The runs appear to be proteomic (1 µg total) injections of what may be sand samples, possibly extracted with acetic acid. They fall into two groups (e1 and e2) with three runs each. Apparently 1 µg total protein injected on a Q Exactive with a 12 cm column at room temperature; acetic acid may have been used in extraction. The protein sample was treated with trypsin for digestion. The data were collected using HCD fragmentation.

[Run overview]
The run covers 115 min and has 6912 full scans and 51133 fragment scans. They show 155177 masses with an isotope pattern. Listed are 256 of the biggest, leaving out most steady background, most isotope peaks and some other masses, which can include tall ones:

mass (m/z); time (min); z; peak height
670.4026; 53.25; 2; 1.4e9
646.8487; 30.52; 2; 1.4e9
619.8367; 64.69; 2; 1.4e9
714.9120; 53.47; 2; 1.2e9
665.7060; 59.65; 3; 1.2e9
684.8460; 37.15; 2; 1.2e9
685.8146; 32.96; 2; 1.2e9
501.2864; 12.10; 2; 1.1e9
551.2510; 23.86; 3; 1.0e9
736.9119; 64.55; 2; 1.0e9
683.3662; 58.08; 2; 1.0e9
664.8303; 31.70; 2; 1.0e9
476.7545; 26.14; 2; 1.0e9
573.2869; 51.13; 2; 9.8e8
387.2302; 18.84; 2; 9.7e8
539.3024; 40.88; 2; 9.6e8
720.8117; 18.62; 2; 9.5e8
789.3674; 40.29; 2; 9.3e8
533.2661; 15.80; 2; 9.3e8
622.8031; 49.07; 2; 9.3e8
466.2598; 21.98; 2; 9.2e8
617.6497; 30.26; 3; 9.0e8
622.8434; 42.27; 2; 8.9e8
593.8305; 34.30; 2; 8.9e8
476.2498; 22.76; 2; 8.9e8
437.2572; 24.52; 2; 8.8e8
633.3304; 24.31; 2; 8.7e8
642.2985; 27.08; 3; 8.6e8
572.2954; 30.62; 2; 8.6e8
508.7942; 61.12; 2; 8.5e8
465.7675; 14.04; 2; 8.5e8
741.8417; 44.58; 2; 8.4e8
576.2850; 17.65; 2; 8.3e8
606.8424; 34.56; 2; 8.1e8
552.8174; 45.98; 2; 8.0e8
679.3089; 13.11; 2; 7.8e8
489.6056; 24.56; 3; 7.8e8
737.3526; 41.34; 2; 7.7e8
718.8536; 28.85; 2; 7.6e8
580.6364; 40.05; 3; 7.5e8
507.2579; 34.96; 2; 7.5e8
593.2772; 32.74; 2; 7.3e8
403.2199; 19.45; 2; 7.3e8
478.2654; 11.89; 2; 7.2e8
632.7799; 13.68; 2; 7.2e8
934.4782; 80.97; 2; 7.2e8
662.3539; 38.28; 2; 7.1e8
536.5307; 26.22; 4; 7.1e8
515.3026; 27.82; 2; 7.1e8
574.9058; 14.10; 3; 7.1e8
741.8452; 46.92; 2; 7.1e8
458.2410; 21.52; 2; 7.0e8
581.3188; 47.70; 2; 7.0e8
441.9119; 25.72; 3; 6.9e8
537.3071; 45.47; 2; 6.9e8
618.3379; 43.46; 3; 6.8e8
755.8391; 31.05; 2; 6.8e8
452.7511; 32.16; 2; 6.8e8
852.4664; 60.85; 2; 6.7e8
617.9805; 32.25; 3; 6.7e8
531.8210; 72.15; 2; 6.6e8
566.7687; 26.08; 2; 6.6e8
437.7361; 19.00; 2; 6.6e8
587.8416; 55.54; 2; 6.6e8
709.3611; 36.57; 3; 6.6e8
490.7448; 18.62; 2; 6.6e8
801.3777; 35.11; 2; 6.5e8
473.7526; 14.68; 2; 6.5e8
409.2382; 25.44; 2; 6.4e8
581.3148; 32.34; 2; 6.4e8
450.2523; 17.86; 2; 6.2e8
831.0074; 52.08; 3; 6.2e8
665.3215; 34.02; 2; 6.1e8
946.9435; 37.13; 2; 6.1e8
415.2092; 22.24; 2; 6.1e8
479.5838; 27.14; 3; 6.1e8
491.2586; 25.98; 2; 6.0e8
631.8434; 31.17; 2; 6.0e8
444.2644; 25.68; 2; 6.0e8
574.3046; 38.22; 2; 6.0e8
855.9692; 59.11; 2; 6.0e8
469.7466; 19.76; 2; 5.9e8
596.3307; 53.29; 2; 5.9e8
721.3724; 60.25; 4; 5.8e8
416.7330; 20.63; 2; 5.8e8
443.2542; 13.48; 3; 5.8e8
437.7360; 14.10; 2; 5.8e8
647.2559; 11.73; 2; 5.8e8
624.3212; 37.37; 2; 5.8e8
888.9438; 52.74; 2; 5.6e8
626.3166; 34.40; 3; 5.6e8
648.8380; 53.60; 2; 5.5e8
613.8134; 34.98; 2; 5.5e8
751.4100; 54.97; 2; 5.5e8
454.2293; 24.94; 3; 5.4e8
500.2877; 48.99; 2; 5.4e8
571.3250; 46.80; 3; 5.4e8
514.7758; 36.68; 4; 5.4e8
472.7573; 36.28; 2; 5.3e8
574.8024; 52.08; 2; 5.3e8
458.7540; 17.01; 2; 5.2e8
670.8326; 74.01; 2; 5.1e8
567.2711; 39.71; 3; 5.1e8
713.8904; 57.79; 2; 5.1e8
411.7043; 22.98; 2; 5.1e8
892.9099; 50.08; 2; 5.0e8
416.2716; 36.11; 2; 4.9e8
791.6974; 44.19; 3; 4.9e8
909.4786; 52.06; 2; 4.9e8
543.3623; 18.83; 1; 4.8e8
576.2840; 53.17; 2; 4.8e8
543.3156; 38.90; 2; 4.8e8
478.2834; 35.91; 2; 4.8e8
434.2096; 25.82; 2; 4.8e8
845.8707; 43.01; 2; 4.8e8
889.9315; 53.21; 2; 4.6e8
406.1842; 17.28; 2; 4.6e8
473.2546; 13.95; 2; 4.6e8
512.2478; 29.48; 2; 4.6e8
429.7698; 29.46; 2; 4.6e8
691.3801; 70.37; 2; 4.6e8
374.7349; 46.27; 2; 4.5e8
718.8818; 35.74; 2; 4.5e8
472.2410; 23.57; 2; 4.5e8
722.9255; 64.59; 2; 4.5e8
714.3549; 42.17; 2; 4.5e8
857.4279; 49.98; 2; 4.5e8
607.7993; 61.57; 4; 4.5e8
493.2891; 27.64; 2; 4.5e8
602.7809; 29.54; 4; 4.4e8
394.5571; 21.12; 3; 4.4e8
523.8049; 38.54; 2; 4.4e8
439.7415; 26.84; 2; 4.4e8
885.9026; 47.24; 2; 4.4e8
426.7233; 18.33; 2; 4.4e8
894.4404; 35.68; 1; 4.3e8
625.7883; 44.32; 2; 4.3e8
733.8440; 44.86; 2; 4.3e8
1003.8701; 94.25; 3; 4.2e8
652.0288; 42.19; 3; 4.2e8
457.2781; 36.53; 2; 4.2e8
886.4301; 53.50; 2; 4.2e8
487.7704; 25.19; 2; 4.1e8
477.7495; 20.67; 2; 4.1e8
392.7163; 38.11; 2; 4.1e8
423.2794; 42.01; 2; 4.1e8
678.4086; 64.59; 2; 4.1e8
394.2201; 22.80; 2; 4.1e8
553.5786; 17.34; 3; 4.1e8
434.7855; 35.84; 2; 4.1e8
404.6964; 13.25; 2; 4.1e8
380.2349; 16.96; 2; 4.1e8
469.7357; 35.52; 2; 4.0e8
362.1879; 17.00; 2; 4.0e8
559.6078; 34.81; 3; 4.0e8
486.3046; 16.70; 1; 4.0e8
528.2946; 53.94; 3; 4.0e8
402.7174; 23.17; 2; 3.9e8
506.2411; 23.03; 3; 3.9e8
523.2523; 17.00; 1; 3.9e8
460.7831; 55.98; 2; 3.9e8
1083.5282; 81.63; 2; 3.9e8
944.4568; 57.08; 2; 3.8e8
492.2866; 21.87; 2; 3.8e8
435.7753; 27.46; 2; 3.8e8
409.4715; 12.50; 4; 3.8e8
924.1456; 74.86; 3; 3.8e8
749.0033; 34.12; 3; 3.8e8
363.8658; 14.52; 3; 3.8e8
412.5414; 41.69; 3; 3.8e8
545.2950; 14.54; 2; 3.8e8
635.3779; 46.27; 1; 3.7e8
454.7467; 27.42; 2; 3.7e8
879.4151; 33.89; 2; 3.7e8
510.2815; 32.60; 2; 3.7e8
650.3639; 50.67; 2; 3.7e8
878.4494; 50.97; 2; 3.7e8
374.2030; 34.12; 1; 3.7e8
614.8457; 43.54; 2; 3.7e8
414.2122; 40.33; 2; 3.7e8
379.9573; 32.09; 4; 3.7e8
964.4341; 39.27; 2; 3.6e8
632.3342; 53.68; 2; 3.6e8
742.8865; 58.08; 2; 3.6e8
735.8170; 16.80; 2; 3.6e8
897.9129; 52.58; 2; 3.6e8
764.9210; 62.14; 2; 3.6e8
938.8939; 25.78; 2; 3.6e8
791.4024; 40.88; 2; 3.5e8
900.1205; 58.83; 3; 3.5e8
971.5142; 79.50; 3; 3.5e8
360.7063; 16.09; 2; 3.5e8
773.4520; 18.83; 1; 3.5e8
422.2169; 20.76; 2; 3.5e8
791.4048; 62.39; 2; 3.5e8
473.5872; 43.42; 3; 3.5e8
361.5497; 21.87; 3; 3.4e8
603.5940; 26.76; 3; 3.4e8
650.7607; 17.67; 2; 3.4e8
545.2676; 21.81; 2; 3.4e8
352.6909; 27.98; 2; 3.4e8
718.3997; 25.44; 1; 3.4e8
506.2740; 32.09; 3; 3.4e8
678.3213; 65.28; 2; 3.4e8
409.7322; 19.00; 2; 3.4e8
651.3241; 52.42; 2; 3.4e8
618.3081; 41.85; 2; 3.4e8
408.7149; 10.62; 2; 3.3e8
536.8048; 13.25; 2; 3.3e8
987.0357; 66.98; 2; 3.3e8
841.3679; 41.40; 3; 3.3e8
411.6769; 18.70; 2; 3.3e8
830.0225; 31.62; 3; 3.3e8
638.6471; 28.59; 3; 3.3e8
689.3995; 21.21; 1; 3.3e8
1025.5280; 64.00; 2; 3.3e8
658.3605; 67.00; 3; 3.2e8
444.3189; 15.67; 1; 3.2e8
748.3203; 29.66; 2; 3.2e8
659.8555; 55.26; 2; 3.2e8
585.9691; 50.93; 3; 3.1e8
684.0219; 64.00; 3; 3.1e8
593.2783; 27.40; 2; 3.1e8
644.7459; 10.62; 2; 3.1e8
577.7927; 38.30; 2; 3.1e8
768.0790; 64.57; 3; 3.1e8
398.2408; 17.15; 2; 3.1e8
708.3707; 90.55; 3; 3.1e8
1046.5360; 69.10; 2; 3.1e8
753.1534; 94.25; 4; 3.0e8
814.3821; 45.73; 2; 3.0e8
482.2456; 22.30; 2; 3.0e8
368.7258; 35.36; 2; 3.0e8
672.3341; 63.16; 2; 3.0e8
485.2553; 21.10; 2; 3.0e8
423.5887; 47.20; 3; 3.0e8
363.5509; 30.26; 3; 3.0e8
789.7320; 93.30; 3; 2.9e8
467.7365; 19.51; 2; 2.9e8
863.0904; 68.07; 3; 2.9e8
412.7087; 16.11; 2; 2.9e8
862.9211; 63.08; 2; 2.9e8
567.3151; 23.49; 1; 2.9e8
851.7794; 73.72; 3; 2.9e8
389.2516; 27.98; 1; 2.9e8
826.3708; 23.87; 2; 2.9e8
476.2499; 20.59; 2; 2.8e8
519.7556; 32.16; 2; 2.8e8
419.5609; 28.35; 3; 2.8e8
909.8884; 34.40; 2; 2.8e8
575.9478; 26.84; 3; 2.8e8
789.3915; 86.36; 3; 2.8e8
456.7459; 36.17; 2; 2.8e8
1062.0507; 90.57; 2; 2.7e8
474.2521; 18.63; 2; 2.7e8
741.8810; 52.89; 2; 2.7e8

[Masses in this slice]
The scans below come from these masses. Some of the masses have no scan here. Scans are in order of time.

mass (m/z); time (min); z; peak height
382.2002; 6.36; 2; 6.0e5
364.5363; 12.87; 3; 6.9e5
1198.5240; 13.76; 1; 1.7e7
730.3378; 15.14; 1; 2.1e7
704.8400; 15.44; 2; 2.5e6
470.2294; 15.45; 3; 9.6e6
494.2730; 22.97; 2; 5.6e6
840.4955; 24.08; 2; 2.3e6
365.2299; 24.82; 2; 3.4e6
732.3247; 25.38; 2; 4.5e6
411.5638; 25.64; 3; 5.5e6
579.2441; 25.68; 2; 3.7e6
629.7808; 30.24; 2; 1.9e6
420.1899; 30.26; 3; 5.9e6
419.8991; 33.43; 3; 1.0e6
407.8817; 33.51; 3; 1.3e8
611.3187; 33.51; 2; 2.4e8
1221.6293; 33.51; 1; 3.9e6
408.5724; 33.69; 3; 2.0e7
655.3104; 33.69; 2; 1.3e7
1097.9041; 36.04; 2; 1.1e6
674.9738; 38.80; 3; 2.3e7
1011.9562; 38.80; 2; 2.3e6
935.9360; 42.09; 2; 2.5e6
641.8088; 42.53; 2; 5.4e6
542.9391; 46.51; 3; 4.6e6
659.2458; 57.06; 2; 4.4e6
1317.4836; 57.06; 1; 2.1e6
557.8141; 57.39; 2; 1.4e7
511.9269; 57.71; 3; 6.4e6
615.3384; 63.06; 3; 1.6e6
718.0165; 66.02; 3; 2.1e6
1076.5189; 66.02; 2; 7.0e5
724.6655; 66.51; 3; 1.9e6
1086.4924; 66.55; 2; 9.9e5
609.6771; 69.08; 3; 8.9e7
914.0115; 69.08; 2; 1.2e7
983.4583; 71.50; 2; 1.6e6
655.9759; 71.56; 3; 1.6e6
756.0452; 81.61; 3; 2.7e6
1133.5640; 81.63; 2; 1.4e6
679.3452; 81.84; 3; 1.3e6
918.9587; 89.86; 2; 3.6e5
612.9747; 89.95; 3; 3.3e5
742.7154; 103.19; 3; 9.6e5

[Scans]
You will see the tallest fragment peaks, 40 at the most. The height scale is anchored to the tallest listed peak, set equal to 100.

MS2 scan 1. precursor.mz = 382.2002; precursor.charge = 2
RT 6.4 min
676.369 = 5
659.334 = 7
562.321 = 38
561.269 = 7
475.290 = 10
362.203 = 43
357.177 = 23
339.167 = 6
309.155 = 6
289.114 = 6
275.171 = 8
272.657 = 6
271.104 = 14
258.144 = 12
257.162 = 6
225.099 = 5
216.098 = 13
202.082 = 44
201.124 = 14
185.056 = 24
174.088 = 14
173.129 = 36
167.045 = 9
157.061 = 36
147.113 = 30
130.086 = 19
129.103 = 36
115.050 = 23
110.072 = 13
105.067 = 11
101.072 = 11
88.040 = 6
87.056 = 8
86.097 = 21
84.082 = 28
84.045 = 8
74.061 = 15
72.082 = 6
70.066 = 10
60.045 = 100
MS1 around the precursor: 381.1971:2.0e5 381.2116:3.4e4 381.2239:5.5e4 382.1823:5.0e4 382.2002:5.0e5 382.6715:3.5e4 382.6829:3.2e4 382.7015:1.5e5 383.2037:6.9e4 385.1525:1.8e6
Peptide candidates:
1. SNSLSQK: 99%
Labelled peaks:
mz,ion
60.05,a1
202.08,b2
362.20,y3
562.32,y5
173.13,internal SL-CO
129.10,y1-H2O
147.11,y1
84.08,imm(K-NH3)
185.06,b2-NH3
86.10,imm(L/I)
130.09,y1-NH3
201.12,internal SL
174.09,a2
271.10,b3-H2O
216.10,internal SQ
258.14,y2-NH3
101.07,imm(Q)
475.29,y4
87.06,imm(N)
84.05,imm(Q-NH3)
275.17,y2
659.33,y6-NH3
289.11,b3
272.66,y5-H2O++
257.16,y2-H2O
676.37,y6

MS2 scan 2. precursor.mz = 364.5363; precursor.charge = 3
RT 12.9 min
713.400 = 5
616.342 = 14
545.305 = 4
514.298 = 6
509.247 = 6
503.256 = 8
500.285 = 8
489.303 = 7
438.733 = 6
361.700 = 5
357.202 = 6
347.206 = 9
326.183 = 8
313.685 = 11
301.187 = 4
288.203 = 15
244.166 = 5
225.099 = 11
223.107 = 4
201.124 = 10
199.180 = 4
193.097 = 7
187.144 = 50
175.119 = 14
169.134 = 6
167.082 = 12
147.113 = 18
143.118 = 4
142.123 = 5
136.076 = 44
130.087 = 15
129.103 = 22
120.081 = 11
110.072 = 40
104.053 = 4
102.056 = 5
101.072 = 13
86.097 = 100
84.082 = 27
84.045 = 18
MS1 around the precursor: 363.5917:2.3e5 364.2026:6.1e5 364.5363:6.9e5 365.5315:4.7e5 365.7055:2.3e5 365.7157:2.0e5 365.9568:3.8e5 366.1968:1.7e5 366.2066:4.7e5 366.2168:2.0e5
Peptide candidates: no peptide assigned

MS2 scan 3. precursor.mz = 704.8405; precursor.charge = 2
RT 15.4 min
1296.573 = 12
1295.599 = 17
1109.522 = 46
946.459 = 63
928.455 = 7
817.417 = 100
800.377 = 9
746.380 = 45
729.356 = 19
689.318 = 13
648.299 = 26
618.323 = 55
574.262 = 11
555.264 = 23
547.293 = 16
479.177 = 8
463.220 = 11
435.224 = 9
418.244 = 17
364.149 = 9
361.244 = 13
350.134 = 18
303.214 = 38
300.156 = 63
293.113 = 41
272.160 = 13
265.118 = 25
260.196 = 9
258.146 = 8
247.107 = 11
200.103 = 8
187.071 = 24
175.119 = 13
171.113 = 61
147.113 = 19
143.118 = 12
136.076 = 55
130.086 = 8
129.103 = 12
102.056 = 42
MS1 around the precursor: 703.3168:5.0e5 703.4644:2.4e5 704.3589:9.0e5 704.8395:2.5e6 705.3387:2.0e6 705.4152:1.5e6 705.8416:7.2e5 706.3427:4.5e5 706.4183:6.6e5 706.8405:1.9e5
Peptide candidates:
1. LGEYEAQAEDRK: 99%
Labelled peaks:
mz,ion
817.42,y7
300.16,b3
946.46,y8
171.11,b2
618.32,y5
136.08,imm(Y)
1109.52,y9
746.38,y6
102.06,imm(E)
293.11,internal EY
303.21,y2
648.30,y11++
265.12,internal EY-CO
187.07,internal GE
555.26,y9++
729.36,y6-NH3
147.11,y1
350.13,internal GEY
1295.60,y11
418.24,y3
272.16,a3
129.10,y1-H2O
143.12,a2
463.22,b4
364.15,internal YEA
435.22,a4
479.18,internal GEYE
130.09,y1-NH3
200.10,internal AQ
928.46,y8-H2O

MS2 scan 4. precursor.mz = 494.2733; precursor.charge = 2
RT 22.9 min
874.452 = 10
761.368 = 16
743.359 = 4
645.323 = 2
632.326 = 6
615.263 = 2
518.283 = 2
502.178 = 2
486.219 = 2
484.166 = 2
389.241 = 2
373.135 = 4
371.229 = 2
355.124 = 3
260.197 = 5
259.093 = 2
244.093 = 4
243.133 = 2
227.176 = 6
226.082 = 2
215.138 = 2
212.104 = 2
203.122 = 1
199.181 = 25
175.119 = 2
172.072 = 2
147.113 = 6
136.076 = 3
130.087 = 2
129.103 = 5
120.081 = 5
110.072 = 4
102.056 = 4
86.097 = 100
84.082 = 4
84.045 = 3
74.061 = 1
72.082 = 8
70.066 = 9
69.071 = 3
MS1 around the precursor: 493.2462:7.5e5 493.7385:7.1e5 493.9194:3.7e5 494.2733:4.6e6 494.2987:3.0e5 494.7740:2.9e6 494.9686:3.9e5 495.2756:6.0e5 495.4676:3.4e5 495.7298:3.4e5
Peptide candidates:
1. ILENEELK: 99%
Labelled peaks:
mz,ion
86.10,imm(L/I)
199.18,a2
761.37,y6
874.45,y7
227.18,b2
147.11,y1
632.33,y5
260.20,y2
129.10,y1-H2O
84.08,imm(K-NH3)
373.14,internal ENE
102.06,imm(E)
743.36,y6-H2O
244.09,internal EN
355.12,internal ENE-H2O
84.05,imm(E-H2O)
130.09,y1-NH3
502.18,internal ENEE
371.23,y3-H2O
243.13,internal LE
389.24,y3
259.09,internal EE
518.28,y4
215.14,internal LE-CO
486.22,internal LENE
226.08,internal EN-H2O

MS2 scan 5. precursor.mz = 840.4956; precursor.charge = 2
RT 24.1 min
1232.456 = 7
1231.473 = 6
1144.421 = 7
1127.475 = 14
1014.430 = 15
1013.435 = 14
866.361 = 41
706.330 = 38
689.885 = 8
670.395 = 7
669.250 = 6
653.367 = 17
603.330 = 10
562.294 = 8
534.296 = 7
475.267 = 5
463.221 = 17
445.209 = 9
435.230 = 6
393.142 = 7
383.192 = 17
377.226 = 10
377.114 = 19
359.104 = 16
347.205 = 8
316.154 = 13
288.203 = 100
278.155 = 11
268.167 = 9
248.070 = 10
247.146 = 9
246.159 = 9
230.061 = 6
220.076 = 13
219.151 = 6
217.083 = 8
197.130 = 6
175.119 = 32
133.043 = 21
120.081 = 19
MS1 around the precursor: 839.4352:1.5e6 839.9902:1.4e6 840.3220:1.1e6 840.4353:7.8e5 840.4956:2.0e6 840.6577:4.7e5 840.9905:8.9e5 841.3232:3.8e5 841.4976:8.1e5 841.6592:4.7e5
Peptide candidates: no confident match

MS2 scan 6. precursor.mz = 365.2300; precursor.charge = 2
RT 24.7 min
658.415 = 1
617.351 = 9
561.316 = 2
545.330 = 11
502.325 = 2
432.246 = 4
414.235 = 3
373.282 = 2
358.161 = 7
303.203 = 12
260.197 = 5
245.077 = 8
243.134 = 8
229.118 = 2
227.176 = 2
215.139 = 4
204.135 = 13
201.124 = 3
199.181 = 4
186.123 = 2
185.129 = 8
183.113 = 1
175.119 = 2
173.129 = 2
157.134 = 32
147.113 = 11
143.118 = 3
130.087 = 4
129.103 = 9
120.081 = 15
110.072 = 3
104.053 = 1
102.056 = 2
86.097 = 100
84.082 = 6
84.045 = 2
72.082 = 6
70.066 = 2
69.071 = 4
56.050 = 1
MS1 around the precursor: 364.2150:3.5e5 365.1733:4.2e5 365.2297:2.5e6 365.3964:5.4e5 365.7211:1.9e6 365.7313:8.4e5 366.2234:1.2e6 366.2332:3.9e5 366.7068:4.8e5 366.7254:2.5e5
Peptide candidates:
1. ALLEVGK: 95%
Labelled peaks:
mz,ion
86.10,imm(L/I)
157.13,a2
204.14,y2
303.20,y3
147.11,y1
545.33,y5
129.10,y1-H2O
243.13,internal LE
185.13,b2
84.08,imm(K-NH3)
72.08,imm(V)
130.09,y1-NH3
432.25,y4
215.14,internal LE-CO
199.18,internal LL-CO
201.12,internal EV-CO
414.24,y4-H2O
186.12,y2-H2O
227.18,internal LL
102.06,imm(E)
229.12,internal EV
84.05,imm(E-H2O)
658.42,y6

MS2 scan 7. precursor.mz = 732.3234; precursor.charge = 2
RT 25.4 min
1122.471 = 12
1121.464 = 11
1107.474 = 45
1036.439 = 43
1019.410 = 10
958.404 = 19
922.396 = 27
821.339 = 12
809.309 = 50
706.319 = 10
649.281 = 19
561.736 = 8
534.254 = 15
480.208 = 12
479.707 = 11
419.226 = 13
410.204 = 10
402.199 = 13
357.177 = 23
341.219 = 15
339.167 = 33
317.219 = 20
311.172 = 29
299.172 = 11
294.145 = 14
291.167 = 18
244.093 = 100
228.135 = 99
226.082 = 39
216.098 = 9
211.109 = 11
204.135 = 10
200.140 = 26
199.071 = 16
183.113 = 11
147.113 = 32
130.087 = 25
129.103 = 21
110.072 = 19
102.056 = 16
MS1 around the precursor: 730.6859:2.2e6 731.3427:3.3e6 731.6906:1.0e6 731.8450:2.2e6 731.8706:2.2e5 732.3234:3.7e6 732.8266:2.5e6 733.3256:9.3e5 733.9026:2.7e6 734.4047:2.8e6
Peptide candidates:
1. ENIANLC(+57.02)DDQSGK: 90%
Labelled peaks:
mz,ion
244.09,b2
228.14,internal NI
809.31,y7
1107.47,y10
1036.44,y9
226.08,b2-H2O
339.17,b3-H2O
147.11,y1
922.40,y8
200.14,internal NI-CO
130.09,y1-NH3
357.18,b3
129.10,y1-H2O
649.28,y6
291.17,y3
102.06,a1
534.25,y5
402.20,y4-NH3
419.23,y4
299.17,internal NIA
204.14,y2
410.20,b4-H2O
1019.41,y9-NH3
216.10,a2

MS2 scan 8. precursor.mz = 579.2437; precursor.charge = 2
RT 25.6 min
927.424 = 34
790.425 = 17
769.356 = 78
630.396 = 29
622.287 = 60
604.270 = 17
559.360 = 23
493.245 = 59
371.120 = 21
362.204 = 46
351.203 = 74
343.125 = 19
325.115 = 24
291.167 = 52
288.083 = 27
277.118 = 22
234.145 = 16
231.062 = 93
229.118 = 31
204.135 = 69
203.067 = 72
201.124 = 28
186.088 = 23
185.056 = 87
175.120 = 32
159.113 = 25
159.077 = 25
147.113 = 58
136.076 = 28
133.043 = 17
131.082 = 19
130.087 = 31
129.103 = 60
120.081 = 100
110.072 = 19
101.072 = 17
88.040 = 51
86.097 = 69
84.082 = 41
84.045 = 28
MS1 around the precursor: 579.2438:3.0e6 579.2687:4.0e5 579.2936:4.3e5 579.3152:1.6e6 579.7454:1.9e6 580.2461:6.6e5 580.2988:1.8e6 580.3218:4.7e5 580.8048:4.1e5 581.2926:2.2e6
Peptide candidates:
1. DDGTFEMAGSK: 99%
Labelled peaks:
mz,ion
120.08,imm(F)
231.06,b2
769.36,y7
203.07,a2
129.10,y1-H2O
622.29,y6
493.25,y5
147.11,y1
291.17,y3
88.04,a1
362.20,y4
84.08,imm(K-NH3)
927.42,y9
130.09,y1-NH3
84.05,imm(E-H2O)
288.08,b3
159.08,internal GT
277.12,internal FE
371.12,b4-H2O
131.08,internal GT-CO
234.15,y2

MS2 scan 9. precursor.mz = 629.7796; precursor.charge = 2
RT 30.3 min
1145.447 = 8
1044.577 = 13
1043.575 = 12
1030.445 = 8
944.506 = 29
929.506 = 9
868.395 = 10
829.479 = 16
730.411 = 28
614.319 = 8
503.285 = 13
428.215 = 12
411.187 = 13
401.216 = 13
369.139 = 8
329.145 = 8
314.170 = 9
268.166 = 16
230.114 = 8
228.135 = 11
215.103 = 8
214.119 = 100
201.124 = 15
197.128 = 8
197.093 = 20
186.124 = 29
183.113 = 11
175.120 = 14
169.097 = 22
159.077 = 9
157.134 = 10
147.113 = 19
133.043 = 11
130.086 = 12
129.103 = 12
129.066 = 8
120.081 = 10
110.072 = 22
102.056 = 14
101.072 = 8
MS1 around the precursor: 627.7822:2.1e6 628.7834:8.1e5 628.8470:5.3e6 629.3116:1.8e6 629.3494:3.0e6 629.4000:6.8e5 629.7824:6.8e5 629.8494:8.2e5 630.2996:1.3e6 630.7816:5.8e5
Peptide candidates:
1. IDGDDMAWAHK: 90%
Labelled peaks:
mz,ion
110.07,imm(H)
147.11,y1
201.12,a2
129.10,y1-H2O
130.09,y1-NH3
1145.45,y10
1030.45,y9
Probable second peptide in the scan: VNVDVVQEQVK (2+), giving b2 214.12, b4 428.22, y4 503.29, y6 730.41, y7 829.48, y8 944.51, y9 1043.58

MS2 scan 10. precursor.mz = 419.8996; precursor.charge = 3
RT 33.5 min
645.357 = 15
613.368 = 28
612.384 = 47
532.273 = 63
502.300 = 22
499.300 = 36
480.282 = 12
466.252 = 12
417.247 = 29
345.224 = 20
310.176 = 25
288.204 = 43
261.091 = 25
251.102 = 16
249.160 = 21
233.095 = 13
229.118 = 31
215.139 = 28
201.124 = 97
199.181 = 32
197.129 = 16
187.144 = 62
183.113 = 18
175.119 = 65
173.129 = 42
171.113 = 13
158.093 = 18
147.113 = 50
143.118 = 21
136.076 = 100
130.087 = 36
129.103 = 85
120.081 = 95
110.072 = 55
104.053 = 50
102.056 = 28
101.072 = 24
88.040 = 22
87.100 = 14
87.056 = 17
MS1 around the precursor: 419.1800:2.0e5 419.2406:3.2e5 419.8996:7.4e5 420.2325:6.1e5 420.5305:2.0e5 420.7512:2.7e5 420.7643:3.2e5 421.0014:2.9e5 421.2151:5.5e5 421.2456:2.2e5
Peptide candidates:
1. KLQDQLDELR: 99%
Labelled peaks:
mz,ion
175.12,y1
532.27,y4
288.20,y2
417.25,y3
102.06,imm(E)
101.07,imm(Q)
88.04,imm(D)
158.09,y1-NH3
645.36,y5

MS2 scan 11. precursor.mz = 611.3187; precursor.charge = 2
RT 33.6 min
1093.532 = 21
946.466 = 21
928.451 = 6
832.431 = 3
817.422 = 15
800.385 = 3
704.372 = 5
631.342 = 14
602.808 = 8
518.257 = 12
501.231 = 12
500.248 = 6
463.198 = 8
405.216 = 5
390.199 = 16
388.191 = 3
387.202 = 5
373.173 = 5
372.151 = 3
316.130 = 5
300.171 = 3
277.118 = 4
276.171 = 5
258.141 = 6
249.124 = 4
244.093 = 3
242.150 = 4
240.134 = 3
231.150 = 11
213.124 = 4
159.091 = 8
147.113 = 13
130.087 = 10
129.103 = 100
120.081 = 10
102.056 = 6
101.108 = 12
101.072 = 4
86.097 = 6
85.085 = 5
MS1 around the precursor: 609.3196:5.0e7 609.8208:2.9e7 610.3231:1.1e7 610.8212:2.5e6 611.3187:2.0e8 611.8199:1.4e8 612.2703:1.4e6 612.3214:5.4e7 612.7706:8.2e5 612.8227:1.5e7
Peptide candidates:
1. KFEWLQNEK: 99%
Labelled peaks:
mz,ion
129.10,y1-H2O
1093.53,y8
390.20,y3
817.42,y6
631.34,y5
147.11,y1
501.23,y4-NH3
101.11,a1
518.26,y4
120.08,imm(F)
130.09,y1-NH3
159.09,imm(W)
602.81,p-NH3++
463.20,internal FEW
102.06,imm(E)
500.25,y4-H2O
86.10,imm(L/I)
704.37,b5
405.22,b3
316.13,internal EW
276.17,b2
387.20,b3-H2O
373.17,y3-NH3
277.12,internal FE
242.15,internal LQ
101.07,imm(Q)
249.12,internal FE-CO
388.19,b3-NH3
300.17,internal WL
372.15,internal QNE
244.09,internal NE
832.43,b6

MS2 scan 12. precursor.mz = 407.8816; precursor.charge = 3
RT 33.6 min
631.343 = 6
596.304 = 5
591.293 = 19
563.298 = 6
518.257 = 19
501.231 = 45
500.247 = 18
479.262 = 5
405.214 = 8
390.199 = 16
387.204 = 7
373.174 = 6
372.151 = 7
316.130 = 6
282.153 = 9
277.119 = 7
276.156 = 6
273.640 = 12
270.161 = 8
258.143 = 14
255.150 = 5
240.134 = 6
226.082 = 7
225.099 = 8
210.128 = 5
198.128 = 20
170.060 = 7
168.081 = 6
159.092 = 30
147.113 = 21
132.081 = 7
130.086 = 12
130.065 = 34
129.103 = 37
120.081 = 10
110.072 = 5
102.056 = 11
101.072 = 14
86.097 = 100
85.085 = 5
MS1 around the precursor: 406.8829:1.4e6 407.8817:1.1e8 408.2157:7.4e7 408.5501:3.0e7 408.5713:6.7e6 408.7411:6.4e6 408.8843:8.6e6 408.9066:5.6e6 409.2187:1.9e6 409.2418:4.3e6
The same neutral mass as scan 11, at another charge and at about the same time. Shared peaks include that scan's b3, y1, y3, y4 and y5.
Peptide candidates:
1. KFEWLQNEK: 99%
Labelled peaks:
mz,ion
86.10,imm(L/I)
501.23,y4-NH3
129.10,y1-H2O
159.09,imm(W)
147.11,y1
591.29,b4
518.26,y4
500.25,y4-H2O
390.20,y3
258.14,y2-H2O
101.07,imm(Q)
130.09,y1-NH3
102.06,imm(E)
120.08,imm(F)
405.21,b3
387.20,b3-H2O
372.15,internal QNE
277.12,internal FE
276.16,y2
631.34,y5
563.30,a4
316.13,internal EW
373.17,y3-NH3

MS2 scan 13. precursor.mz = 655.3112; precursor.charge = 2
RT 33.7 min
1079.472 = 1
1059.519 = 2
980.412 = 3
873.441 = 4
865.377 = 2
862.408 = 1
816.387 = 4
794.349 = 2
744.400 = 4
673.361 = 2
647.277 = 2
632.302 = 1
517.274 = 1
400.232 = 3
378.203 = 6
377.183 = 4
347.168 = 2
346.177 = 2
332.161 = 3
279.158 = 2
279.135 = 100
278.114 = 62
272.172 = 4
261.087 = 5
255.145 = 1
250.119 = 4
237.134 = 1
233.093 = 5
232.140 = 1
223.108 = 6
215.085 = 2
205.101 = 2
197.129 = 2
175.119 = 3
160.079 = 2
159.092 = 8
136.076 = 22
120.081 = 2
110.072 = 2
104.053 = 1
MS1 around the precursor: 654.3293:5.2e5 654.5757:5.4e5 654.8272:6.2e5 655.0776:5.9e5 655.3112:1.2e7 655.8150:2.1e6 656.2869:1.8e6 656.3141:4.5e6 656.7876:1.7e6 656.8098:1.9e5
Peptide candidates:
1. SYWEASNTVPR: 99%
Labelled peaks:
mz,ion
136.08,imm(Y)
159.09,imm(W)
223.11,a2
233.09,b2-H2O
873.44,y8
744.40,y7
272.17,y2
175.12,y1
673.36,y6
1059.52,y9
255.15,y2-NH3

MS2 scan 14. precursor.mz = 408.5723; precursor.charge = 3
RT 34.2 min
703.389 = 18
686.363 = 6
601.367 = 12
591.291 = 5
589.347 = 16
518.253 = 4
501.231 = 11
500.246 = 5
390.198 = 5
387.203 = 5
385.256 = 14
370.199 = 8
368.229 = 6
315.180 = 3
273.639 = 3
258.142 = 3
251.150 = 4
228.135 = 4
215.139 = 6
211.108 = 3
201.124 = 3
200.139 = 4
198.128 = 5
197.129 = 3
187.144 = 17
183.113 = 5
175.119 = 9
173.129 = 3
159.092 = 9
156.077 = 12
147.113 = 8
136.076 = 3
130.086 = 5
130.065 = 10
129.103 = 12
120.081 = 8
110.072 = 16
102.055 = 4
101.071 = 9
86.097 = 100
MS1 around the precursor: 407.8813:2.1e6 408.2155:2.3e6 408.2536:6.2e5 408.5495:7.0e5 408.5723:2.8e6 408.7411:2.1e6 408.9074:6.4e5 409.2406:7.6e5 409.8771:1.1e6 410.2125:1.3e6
Peptide candidates:
1. HIHLQLVNIH: 25%
2. something unlisted: 75%
Labelled peaks:
mz,ion
86.10,imm(L/I)
110.07,imm(H)
156.08,y1
101.07,imm(Q)
370.20,b3-H2O
251.15,b2
315.18,b5++

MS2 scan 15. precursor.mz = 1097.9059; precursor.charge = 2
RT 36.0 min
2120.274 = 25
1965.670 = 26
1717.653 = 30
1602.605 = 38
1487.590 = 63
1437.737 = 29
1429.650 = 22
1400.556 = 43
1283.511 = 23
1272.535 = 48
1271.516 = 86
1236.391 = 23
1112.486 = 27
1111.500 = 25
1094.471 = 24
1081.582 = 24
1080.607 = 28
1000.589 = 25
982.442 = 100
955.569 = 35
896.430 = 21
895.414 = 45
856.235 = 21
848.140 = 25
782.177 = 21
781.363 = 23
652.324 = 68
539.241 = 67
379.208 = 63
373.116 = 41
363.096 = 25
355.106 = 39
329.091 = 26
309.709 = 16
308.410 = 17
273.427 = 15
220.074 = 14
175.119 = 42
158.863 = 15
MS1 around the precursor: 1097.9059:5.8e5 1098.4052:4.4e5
Peptide candidates:
1. ETC(+57.02)SDDSEC(+57.02)ESNELC(+57.02)GFR: 99%
Labelled peaks:
mz,ion
982.44,y8
1271.52,y10
652.32,y5
539.24,y4
379.21,y3
1487.59,y12
895.41,y7
1400.56,y11
175.12,y1
373.12,b3-H2O
1602.61,y13
1717.65,y14
1111.50,y9
363.10,internal C(+57.02)SD
1094.47,y9-NH3
781.36,y6

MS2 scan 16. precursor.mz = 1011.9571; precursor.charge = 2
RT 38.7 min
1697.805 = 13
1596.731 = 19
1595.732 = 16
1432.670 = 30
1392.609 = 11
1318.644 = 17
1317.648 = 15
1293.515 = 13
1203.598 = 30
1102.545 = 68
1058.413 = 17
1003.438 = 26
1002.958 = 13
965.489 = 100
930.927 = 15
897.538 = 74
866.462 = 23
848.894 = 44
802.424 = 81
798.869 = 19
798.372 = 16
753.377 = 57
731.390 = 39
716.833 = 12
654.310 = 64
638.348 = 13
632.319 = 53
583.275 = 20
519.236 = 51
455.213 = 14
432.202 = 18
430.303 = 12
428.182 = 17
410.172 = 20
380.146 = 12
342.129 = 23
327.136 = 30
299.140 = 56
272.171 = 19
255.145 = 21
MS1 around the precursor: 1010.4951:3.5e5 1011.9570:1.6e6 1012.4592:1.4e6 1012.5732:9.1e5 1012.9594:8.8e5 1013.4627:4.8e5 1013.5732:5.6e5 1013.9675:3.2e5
Peptide candidates:
1. YYTYDNTHYAVISC(+57.02)PR: 99%
Labelled peaks:
mz,ion
965.49,y8
802.42,y7
1102.55,y9
299.14,a2
632.32,y5
519.24,y4
848.89,y14++
731.39,y6
1203.60,y10
1432.67,y12
327.14,b2
1003.44,p-NH3++
255.15,y2-NH3
410.17,b3-H2O
272.17,y2
798.87,y13++ iso1
1596.73,y13 iso1
432.20,y3
1318.64,y11 iso1
428.18,b3
1058.41,b8
798.37,y13++
1595.73,y13
1317.65,y11
1002.96,p-H2O++
380.15,internal TYD
716.83,y12++

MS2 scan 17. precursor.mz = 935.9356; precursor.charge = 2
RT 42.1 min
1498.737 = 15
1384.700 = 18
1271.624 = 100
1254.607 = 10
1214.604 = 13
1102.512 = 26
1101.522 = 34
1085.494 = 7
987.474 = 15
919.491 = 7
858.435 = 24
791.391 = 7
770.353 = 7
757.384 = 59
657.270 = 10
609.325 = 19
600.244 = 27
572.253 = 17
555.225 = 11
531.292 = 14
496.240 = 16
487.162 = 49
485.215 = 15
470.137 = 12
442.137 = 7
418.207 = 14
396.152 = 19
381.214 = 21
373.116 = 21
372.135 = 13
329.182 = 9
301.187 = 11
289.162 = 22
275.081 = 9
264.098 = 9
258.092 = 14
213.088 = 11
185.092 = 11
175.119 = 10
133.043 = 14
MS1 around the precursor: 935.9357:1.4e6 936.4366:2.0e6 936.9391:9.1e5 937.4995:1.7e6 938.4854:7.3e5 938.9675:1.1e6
Peptide candidates:
1. DPC(+57.02)NIGLNETPEIENR: 99%
Labelled peaks:
mz,ion
1271.62,y11
757.38,y6
487.16,b4
1101.52,y9
600.24,b5
858.44,y7
289.16,y2
373.12,b3
1384.70,y12
572.25,a5
485.22,internal PC(+57.02)NI
1498.74,y13
987.47,y8
133.04,imm(C(cam))
531.29,y4
258.09,internal PC(+57.02)
418.21,y3
372.14,internal PC(+57.02)N
1214.60,y10
470.14,b4-NH3
185.09,a2
213.09,b2
657.27,b6
175.12,y1
1254.61,y11-NH3
275.08,internal C(+57.02)N
770.35,b7

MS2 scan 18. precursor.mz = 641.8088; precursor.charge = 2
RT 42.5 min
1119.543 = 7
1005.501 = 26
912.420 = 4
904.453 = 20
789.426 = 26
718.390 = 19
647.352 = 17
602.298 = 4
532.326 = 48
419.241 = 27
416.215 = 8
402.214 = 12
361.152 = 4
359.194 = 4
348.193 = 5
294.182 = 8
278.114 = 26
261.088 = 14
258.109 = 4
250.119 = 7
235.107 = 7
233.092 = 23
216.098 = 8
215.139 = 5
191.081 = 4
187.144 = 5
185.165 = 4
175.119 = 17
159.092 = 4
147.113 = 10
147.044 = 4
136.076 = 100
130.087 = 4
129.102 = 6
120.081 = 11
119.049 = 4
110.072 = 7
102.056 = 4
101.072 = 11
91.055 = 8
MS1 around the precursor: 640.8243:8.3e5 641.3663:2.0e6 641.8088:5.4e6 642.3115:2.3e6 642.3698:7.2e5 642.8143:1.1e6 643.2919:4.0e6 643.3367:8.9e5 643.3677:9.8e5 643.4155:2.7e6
Peptide candidates:
1. YNTDAADLPFR: 99%
Labelled peaks:
mz,ion
136.08,imm(Y)
532.33,y4
419.24,y3
278.11,b2
789.43,y7
1005.50,y9
904.45,y8
718.39,y6
175.12,y1
647.35,y5
261.09,b2-NH3
402.21,y3-NH3
120.08,imm(F)
216.10,internal NT
250.12,a2
1119.54,y10
258.11,internal DAA
361.15,b3-H2O

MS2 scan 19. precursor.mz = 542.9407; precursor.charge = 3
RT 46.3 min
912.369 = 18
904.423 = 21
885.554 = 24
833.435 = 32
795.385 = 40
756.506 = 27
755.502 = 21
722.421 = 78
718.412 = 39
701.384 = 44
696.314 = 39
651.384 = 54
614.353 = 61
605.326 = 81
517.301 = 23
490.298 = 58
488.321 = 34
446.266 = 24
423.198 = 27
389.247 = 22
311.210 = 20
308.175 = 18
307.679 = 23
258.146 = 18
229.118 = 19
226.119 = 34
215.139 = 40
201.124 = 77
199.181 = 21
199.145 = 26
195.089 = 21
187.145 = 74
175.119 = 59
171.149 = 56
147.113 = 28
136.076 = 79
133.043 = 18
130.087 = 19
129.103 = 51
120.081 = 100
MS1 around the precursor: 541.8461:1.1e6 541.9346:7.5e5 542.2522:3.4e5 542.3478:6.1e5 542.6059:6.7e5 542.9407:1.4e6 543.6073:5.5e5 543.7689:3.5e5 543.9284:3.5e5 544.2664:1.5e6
Peptide candidates:
1. DLGHIC(+57.02)VMSPAGIEK: 99%
Labelled peaks:
mz,ion
201.12,a2
614.35,y6
129.10,y1-H2O
701.38,y7
795.39,b7
696.31,b6
226.12,internal PAG
147.11,y1
423.20,b4
446.27,y4
307.68,y6++
517.30,y5
229.12,b2
130.09,y1-NH3
258.15,a3
133.04,imm(C(cam))

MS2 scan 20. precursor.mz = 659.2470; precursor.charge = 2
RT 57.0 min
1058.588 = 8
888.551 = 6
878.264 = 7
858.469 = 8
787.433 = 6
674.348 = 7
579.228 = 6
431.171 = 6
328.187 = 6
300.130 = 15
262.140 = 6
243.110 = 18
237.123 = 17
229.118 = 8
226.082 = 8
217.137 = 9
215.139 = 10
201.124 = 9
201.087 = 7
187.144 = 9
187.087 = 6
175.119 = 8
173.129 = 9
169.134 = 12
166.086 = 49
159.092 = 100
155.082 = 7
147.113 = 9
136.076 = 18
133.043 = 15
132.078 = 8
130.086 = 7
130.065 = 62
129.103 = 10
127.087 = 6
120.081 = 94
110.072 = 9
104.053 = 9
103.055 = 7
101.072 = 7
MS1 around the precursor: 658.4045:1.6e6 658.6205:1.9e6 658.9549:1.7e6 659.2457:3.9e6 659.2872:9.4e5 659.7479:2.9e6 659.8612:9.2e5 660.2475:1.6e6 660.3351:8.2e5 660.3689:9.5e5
Peptide candidates:
1. NQGMC(+57.02)GSC(+57.02)WAF: 99%
Labelled peaks:
mz,ion
159.09,imm(W)
120.08,imm(F)
166.09,y1
243.11,b2
237.12,y2
133.04,imm(C(cam))
300.13,b3
104.05,imm(M)
226.08,b2-NH3
101.07,imm(Q)
878.26,b8-NH3
431.17,b4

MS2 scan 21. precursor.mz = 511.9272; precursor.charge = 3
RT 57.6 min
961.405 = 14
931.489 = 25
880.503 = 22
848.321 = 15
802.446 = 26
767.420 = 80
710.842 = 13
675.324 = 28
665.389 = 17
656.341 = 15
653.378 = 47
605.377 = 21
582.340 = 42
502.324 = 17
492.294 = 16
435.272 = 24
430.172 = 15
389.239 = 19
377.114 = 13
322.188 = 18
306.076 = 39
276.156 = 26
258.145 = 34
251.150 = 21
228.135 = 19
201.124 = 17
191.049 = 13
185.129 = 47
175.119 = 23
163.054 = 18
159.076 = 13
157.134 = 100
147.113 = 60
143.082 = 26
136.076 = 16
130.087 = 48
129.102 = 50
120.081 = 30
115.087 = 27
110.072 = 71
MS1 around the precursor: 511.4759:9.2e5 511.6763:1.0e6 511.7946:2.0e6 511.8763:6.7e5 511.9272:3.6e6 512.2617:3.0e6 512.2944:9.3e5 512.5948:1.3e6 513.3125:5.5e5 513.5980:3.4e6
Peptide candidates:
1. LASCDIEHYLLEK: 99%
Labelled peaks:
mz,ion
157.13,a2
110.07,imm(H)
147.11,y1
129.10,y1-H2O
130.09,y1-NH3
185.13,b2
306.08,internal SCD
258.15,y2-H2O
675.32,y11++
802.45,y6
276.16,y2
931.49,y7
389.24,y3
163.05,internal SC-CO
665.39,y5
502.32,y4
136.08,imm(Y)
430.17,internal EHY
710.84,y12++
159.08,internal AS
377.11,internal ASCD
191.05,internal SC

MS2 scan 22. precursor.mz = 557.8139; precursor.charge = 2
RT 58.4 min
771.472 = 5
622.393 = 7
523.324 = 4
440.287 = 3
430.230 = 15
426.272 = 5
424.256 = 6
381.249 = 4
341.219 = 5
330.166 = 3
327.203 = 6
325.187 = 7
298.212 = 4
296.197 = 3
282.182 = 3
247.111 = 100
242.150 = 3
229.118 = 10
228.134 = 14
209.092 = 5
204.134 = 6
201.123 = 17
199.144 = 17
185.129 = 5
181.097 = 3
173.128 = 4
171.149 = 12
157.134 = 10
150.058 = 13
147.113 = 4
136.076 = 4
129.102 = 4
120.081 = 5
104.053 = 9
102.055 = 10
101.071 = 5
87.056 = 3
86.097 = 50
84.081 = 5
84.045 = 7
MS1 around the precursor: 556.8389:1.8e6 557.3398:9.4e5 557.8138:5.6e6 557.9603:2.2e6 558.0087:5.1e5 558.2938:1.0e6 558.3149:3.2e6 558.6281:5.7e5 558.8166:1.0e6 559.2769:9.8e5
Peptide candidates: not identified

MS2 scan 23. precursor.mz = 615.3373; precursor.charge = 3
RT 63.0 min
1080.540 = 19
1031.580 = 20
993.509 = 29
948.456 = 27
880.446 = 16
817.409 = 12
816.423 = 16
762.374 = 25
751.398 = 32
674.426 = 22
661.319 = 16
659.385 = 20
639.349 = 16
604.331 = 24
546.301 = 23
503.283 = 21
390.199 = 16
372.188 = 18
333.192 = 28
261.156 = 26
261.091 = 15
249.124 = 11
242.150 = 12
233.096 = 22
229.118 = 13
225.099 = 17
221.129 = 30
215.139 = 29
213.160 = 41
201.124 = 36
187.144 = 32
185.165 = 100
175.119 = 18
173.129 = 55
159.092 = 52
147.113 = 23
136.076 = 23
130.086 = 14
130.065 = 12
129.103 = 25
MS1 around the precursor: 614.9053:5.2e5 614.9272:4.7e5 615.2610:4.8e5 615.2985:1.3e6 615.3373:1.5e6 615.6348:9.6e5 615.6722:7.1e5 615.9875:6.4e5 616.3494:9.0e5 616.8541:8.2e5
Peptide candidates:
1. LVTLLSHSPFETSVWK: 90%
Labelled peaks:
mz,ion
185.17,a2
159.09,imm(W)
213.16,b2
993.51,y8
333.19,y2
129.10,y1-H2O
147.11,y1
1080.54,y9
661.32,internal PFETSV
816.42,y14++
130.09,y1-NH3

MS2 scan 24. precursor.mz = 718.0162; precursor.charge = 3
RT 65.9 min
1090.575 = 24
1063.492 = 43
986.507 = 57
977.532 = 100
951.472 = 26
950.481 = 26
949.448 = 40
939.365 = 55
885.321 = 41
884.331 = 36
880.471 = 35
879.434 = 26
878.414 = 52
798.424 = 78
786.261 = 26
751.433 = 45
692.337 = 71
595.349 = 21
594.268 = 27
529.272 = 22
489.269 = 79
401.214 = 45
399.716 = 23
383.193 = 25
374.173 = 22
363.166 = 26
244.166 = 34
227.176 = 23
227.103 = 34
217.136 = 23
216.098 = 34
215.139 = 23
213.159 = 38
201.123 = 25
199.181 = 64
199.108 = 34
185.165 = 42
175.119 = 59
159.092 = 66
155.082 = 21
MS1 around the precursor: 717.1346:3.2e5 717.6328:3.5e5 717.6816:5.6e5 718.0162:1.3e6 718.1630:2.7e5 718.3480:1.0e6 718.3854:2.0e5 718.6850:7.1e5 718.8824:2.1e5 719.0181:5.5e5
Peptide candidates:
1. TNFLQSPAMVNAWYQPER: 99%
Labelled peaks:
mz,ion
692.34,y5
159.09,imm(W)
175.12,y1
878.41,y6
401.21,y3
1063.49,y8
949.45,y7
216.10,b2
363.17,b3
529.27,y4

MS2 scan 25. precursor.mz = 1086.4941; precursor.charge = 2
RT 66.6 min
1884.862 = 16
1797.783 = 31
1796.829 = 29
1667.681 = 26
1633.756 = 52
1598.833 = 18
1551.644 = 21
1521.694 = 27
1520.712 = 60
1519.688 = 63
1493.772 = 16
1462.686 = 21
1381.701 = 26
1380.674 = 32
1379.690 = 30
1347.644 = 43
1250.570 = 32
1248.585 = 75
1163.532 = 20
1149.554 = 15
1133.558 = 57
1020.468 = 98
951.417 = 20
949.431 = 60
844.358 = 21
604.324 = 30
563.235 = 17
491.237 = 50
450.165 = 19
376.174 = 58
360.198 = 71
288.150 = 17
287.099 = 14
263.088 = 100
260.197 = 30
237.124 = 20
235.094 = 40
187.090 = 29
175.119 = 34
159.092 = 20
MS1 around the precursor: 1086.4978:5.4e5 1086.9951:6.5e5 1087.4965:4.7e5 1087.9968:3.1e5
Peptide candidates:
1. MMLYNGDVDLAC(+57.02)NALMGQR: 99%
Labelled peaks:
mz,ion
263.09,b2
1020.47,y9
1248.59,y11
360.20,y3
1519.69,y14
949.43,y8
376.17,b3
1133.56,y10
1633.76,y15
491.24,y4
1347.64,y12
235.09,a2
175.12,y1
604.32,y5
1796.83,y16
1551.64,b14-NH3
1462.69,y13
450.17,internal YNGD
287.10,internal NGD

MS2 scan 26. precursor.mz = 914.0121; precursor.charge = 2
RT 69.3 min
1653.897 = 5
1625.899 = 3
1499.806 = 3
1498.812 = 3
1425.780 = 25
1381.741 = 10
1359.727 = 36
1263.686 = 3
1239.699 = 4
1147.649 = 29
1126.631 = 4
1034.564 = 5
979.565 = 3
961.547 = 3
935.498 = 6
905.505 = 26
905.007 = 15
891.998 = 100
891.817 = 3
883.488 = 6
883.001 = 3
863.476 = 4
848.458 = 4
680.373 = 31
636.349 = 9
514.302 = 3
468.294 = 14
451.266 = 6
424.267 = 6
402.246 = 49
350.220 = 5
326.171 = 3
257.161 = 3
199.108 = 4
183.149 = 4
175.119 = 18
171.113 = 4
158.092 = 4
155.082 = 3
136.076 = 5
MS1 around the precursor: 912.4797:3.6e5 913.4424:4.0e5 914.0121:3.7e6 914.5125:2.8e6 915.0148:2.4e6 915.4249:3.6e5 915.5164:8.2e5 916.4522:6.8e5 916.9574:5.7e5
Peptide candidates:
1. TPIRPDLVSFIADQVR: 99%
Labelled peaks:
mz,ion
402.25,y3
1359.73,y12
680.37,b6
1147.65,y10
905.51,p-NH3++
1425.78,b13
175.12,y1
905.01,p-H2O++
468.29,b4
935.50,y8
451.27,b4-NH3
1034.56,y9
1126.63,b10
171.11,a2
848.46,y7
158.09,y1-NH3
199.11,b2
257.16,y2-NH3
979.57,b9
1499.81,y13-NH3 iso1
326.17,internal PDL
961.55,b9-H2O
1498.81,y13-NH3

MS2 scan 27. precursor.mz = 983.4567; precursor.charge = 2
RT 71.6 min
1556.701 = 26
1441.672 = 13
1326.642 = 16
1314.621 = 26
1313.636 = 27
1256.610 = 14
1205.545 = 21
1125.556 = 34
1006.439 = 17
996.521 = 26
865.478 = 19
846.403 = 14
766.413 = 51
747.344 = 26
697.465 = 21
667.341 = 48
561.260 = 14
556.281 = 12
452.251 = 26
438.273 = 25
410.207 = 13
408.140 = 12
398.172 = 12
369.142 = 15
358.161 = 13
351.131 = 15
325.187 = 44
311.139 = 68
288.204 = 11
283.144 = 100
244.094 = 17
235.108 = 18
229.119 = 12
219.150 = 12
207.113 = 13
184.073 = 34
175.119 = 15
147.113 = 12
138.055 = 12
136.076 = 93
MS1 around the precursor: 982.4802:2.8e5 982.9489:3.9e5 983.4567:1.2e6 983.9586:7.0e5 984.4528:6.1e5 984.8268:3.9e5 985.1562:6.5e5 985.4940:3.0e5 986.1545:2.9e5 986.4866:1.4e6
Peptide candidates:
1. YFVDQGMEMVVSQSFAK: 99%
Labelled peaks:
mz,ion
283.14,a2
136.08,imm(Y)
311.14,b2
766.41,y7
667.34,y6
1125.56,y10
1313.64,y12
996.52,y9
1556.70,y14
452.25,y4
865.48,y8
235.11,internal SF
244.09,internal DQ
1256.61,y11
207.11,internal SF-CO
410.21,b3
1441.67,y13
147.11,y1

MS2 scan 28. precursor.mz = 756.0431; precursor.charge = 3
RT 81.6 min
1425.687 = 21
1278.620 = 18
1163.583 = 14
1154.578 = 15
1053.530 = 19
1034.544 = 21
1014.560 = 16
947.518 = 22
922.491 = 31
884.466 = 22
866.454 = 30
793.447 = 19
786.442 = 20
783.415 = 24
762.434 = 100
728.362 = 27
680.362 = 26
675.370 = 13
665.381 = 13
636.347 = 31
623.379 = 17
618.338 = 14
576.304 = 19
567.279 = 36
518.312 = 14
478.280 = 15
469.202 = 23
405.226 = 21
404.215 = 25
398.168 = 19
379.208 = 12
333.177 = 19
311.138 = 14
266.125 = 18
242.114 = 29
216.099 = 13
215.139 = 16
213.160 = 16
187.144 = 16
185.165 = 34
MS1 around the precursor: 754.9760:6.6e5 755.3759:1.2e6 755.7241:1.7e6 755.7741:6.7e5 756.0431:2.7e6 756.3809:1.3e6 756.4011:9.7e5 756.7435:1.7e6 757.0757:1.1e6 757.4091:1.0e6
Peptide candidates:
1. (+42.01)-AQSSAQLLFDESGQPFIVMR: 99%
Labelled peaks:
mz,ion
762.43,y6
185.17,internal IV-CO
242.11,b2
728.36,b7
469.20,b5-H2O
947.52,y8
405.23,y3
1034.54,y9
1425.69,y12
398.17,b4-H2O
1278.62,y11
213.16,internal IV
311.14,b3-H2O
518.31,y4
1163.58,y10
665.38,y5
216.10,internal QS
Probable second peptide in the scan: HQLVSAFTLNTMELIYAGEK (3+), giving b2 266.13, y3 333.18, b3 379.21, y4 404.22, b4 478.28, y5 567.28, b6 636.35, y6 680.36, b7 783.42, y7 793.45, b8 884.47, y8 922.49, y9 1053.53, y10 1154.58

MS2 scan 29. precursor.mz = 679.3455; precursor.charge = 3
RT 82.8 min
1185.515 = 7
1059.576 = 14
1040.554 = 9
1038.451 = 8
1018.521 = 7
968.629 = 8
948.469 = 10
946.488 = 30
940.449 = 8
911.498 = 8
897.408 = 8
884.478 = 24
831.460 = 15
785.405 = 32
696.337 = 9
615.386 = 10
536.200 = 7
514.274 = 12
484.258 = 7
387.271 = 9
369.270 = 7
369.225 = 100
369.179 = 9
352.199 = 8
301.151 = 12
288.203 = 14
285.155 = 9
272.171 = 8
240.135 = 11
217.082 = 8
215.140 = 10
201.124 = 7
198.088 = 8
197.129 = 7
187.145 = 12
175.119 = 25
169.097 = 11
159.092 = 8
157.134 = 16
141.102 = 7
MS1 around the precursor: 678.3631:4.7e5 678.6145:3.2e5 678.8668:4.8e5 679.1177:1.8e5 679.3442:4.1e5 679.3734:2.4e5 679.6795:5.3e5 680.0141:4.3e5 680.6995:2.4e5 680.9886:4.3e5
Peptide candidates:
1. YEQDITFVGVVGMLDPPR: 99%
Labelled peaks:
mz,ion
369.23,y3
785.41,y7
175.12,y1
884.48,y8
187.15,internal IT-CO
215.14,internal IT
1040.55,y10
897.41,b7
352.20,y3-NH3
272.17,y2
1018.52,p++
197.13,internal IT-H2O
536.20,b4
484.26,y4

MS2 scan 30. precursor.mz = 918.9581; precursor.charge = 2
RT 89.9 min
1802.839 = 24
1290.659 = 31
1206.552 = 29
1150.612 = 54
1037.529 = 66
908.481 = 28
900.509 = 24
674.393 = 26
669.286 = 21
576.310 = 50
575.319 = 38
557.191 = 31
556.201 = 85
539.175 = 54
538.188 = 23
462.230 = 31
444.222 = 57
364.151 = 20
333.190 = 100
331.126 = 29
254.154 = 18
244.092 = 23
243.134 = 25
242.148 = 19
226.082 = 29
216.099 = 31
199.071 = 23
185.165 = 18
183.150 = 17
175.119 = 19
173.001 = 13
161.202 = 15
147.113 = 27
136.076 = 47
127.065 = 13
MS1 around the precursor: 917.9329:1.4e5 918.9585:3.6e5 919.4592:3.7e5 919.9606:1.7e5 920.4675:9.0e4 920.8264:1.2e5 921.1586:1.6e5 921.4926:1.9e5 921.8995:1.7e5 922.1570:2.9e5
Peptide candidates:
1. ENTNDLIESFVLEWK: 99%
Labelled peaks:
mz,ion
333.19,y2
556.20,b5-H2O
1037.53,y8
444.22,y3-H2O
1150.61,y9
575.32,y4
462.23,y3
557.19,b5-NH3
216.10,a2
226.08,b2-H2O
331.13,internal TND
908.48,y7
147.11,y1
674.39,y5
243.13,internal IE
244.09,b2
669.29,b6-H2O
364.15,internal ESF

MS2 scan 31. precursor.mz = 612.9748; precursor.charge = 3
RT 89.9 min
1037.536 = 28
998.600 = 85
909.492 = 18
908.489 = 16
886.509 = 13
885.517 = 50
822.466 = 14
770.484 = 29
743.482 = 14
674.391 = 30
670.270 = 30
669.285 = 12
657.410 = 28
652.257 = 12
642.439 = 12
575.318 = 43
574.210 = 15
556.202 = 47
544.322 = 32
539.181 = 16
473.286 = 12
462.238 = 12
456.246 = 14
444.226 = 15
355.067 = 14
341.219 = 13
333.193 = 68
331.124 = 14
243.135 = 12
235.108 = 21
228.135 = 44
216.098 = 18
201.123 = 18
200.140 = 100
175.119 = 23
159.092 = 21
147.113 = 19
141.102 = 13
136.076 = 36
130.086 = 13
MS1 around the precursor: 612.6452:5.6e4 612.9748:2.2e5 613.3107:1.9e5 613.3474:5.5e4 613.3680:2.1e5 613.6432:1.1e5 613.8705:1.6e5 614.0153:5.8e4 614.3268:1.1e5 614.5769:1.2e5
The same neutral mass as scan 30, at another charge and at about the same time. Recurring here: scan 30's y1, y2, y3, y4, y5, y7 and y8.
Peptide candidates:
1. ENTNDLIESFVLEWK: 99%
Labelled peaks:
mz,ion
333.19,y2
556.20,b5-H2O
575.32,y4
670.27,b6-NH3
674.39,y5
1037.54,y8
159.09,imm(W)
147.11,y1
909.49,y7 iso1
216.10,a2
908.49,y7
444.23,y3-H2O
574.21,b5
456.25,internal NDLI
331.12,internal TND
130.09,y1-NH3
669.29,b6-H2O
462.24,y3

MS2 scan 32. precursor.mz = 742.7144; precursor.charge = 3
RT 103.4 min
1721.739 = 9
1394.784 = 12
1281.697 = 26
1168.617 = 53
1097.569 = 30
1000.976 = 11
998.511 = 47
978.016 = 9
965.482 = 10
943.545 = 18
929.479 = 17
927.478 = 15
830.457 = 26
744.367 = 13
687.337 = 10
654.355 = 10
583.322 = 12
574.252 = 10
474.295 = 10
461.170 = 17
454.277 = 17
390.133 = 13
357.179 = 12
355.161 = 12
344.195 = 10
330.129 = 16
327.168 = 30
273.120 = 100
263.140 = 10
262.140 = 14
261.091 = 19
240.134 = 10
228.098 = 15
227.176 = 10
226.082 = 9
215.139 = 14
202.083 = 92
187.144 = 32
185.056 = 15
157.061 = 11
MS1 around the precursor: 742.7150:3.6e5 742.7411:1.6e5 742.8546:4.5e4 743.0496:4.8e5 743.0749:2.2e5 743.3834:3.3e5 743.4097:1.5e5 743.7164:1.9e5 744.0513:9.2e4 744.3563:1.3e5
Peptide candidates:
1. SNAVMEEALLAVAC(+57.02)LAEHLGK: 99%
Labelled peaks:
mz,ion
273.12,b3
202.08,b2
1168.62,y11
998.51,y9
1097.57,y10
1281.70,y12
261.09,internal ME
454.28,y4
461.17,internal MEEA
330.13,internal EEA
185.06,b2-NH3
927.48,y8
390.13,internal MEE
355.16,b4-NH3
1394.78,y13
583.32,y5
654.36,y6
227.18,internal LL

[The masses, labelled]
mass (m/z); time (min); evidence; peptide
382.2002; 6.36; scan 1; SNSLSQK
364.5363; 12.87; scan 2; unknown
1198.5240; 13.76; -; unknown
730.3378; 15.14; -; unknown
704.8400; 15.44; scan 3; LGEYEAQAEDRK
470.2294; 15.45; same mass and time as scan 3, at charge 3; LGEYEAQAEDRK
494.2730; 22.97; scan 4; ILENEELK
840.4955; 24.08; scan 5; unknown
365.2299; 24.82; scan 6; ALLEVGK
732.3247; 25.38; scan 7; ENIANLC(+57.02)DDQSGK
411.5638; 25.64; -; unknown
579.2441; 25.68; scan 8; DDGTFEMAGSK
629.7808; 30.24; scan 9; IDGDDMAWAHK
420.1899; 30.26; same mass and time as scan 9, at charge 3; IDGDDMAWAHK
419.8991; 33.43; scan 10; KLQDQLDELR
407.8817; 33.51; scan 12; KFEWLQNEK
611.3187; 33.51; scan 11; KFEWLQNEK
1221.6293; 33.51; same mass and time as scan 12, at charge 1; KFEWLQNEK
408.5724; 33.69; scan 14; HIHLQLVNIH (only a guess)
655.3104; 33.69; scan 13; SYWEASNTVPR
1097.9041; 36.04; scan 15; ETC(+57.02)SDDSEC(+57.02)ESNELC(+57.02)GFR
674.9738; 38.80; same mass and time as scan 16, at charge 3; YYTYDNTHYAVISC(+57.02)PR
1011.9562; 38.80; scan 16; YYTYDNTHYAVISC(+57.02)PR
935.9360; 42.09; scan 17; DPC(+57.02)NIGLNETPEIENR
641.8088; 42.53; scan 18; YNTDAADLPFR
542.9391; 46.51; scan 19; DLGHIC(+57.02)VMSPAGIEK
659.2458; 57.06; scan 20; NQGMC(+57.02)GSC(+57.02)WAF
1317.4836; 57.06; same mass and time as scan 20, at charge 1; NQGMC(+57.02)GSC(+57.02)WAF
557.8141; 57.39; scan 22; unknown
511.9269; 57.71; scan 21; LASCDIEHYLLEK
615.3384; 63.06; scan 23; LVTLLSHSPFETSVWK
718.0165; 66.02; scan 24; TNFLQSPAMVNAWYQPER
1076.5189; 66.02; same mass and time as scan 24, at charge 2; TNFLQSPAMVNAWYQPER
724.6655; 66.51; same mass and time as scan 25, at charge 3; MMLYNGDVDLAC(+57.02)NALMGQR
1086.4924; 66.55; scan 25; MMLYNGDVDLAC(+57.02)NALMGQR
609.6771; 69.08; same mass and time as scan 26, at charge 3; TPIRPDLVSFIADQVR
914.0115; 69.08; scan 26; TPIRPDLVSFIADQVR
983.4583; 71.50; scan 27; YFVDQGMEMVVSQSFAK
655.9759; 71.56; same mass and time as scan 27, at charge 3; YFVDQGMEMVVSQSFAK
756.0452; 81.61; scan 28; (+42.01)-AQSSAQLLFDESGQPFIVMR
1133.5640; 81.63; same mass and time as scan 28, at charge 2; (+42.01)-AQSSAQLLFDESGQPFIVMR
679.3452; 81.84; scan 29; YEQDITFVGVVGMLDPPR
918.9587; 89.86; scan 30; ENTNDLIESFVLEWK
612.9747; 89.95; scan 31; ENTNDLIESFVLEWK
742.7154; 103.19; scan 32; SNAVMEEALLAVAC(+57.02)LAEHLGK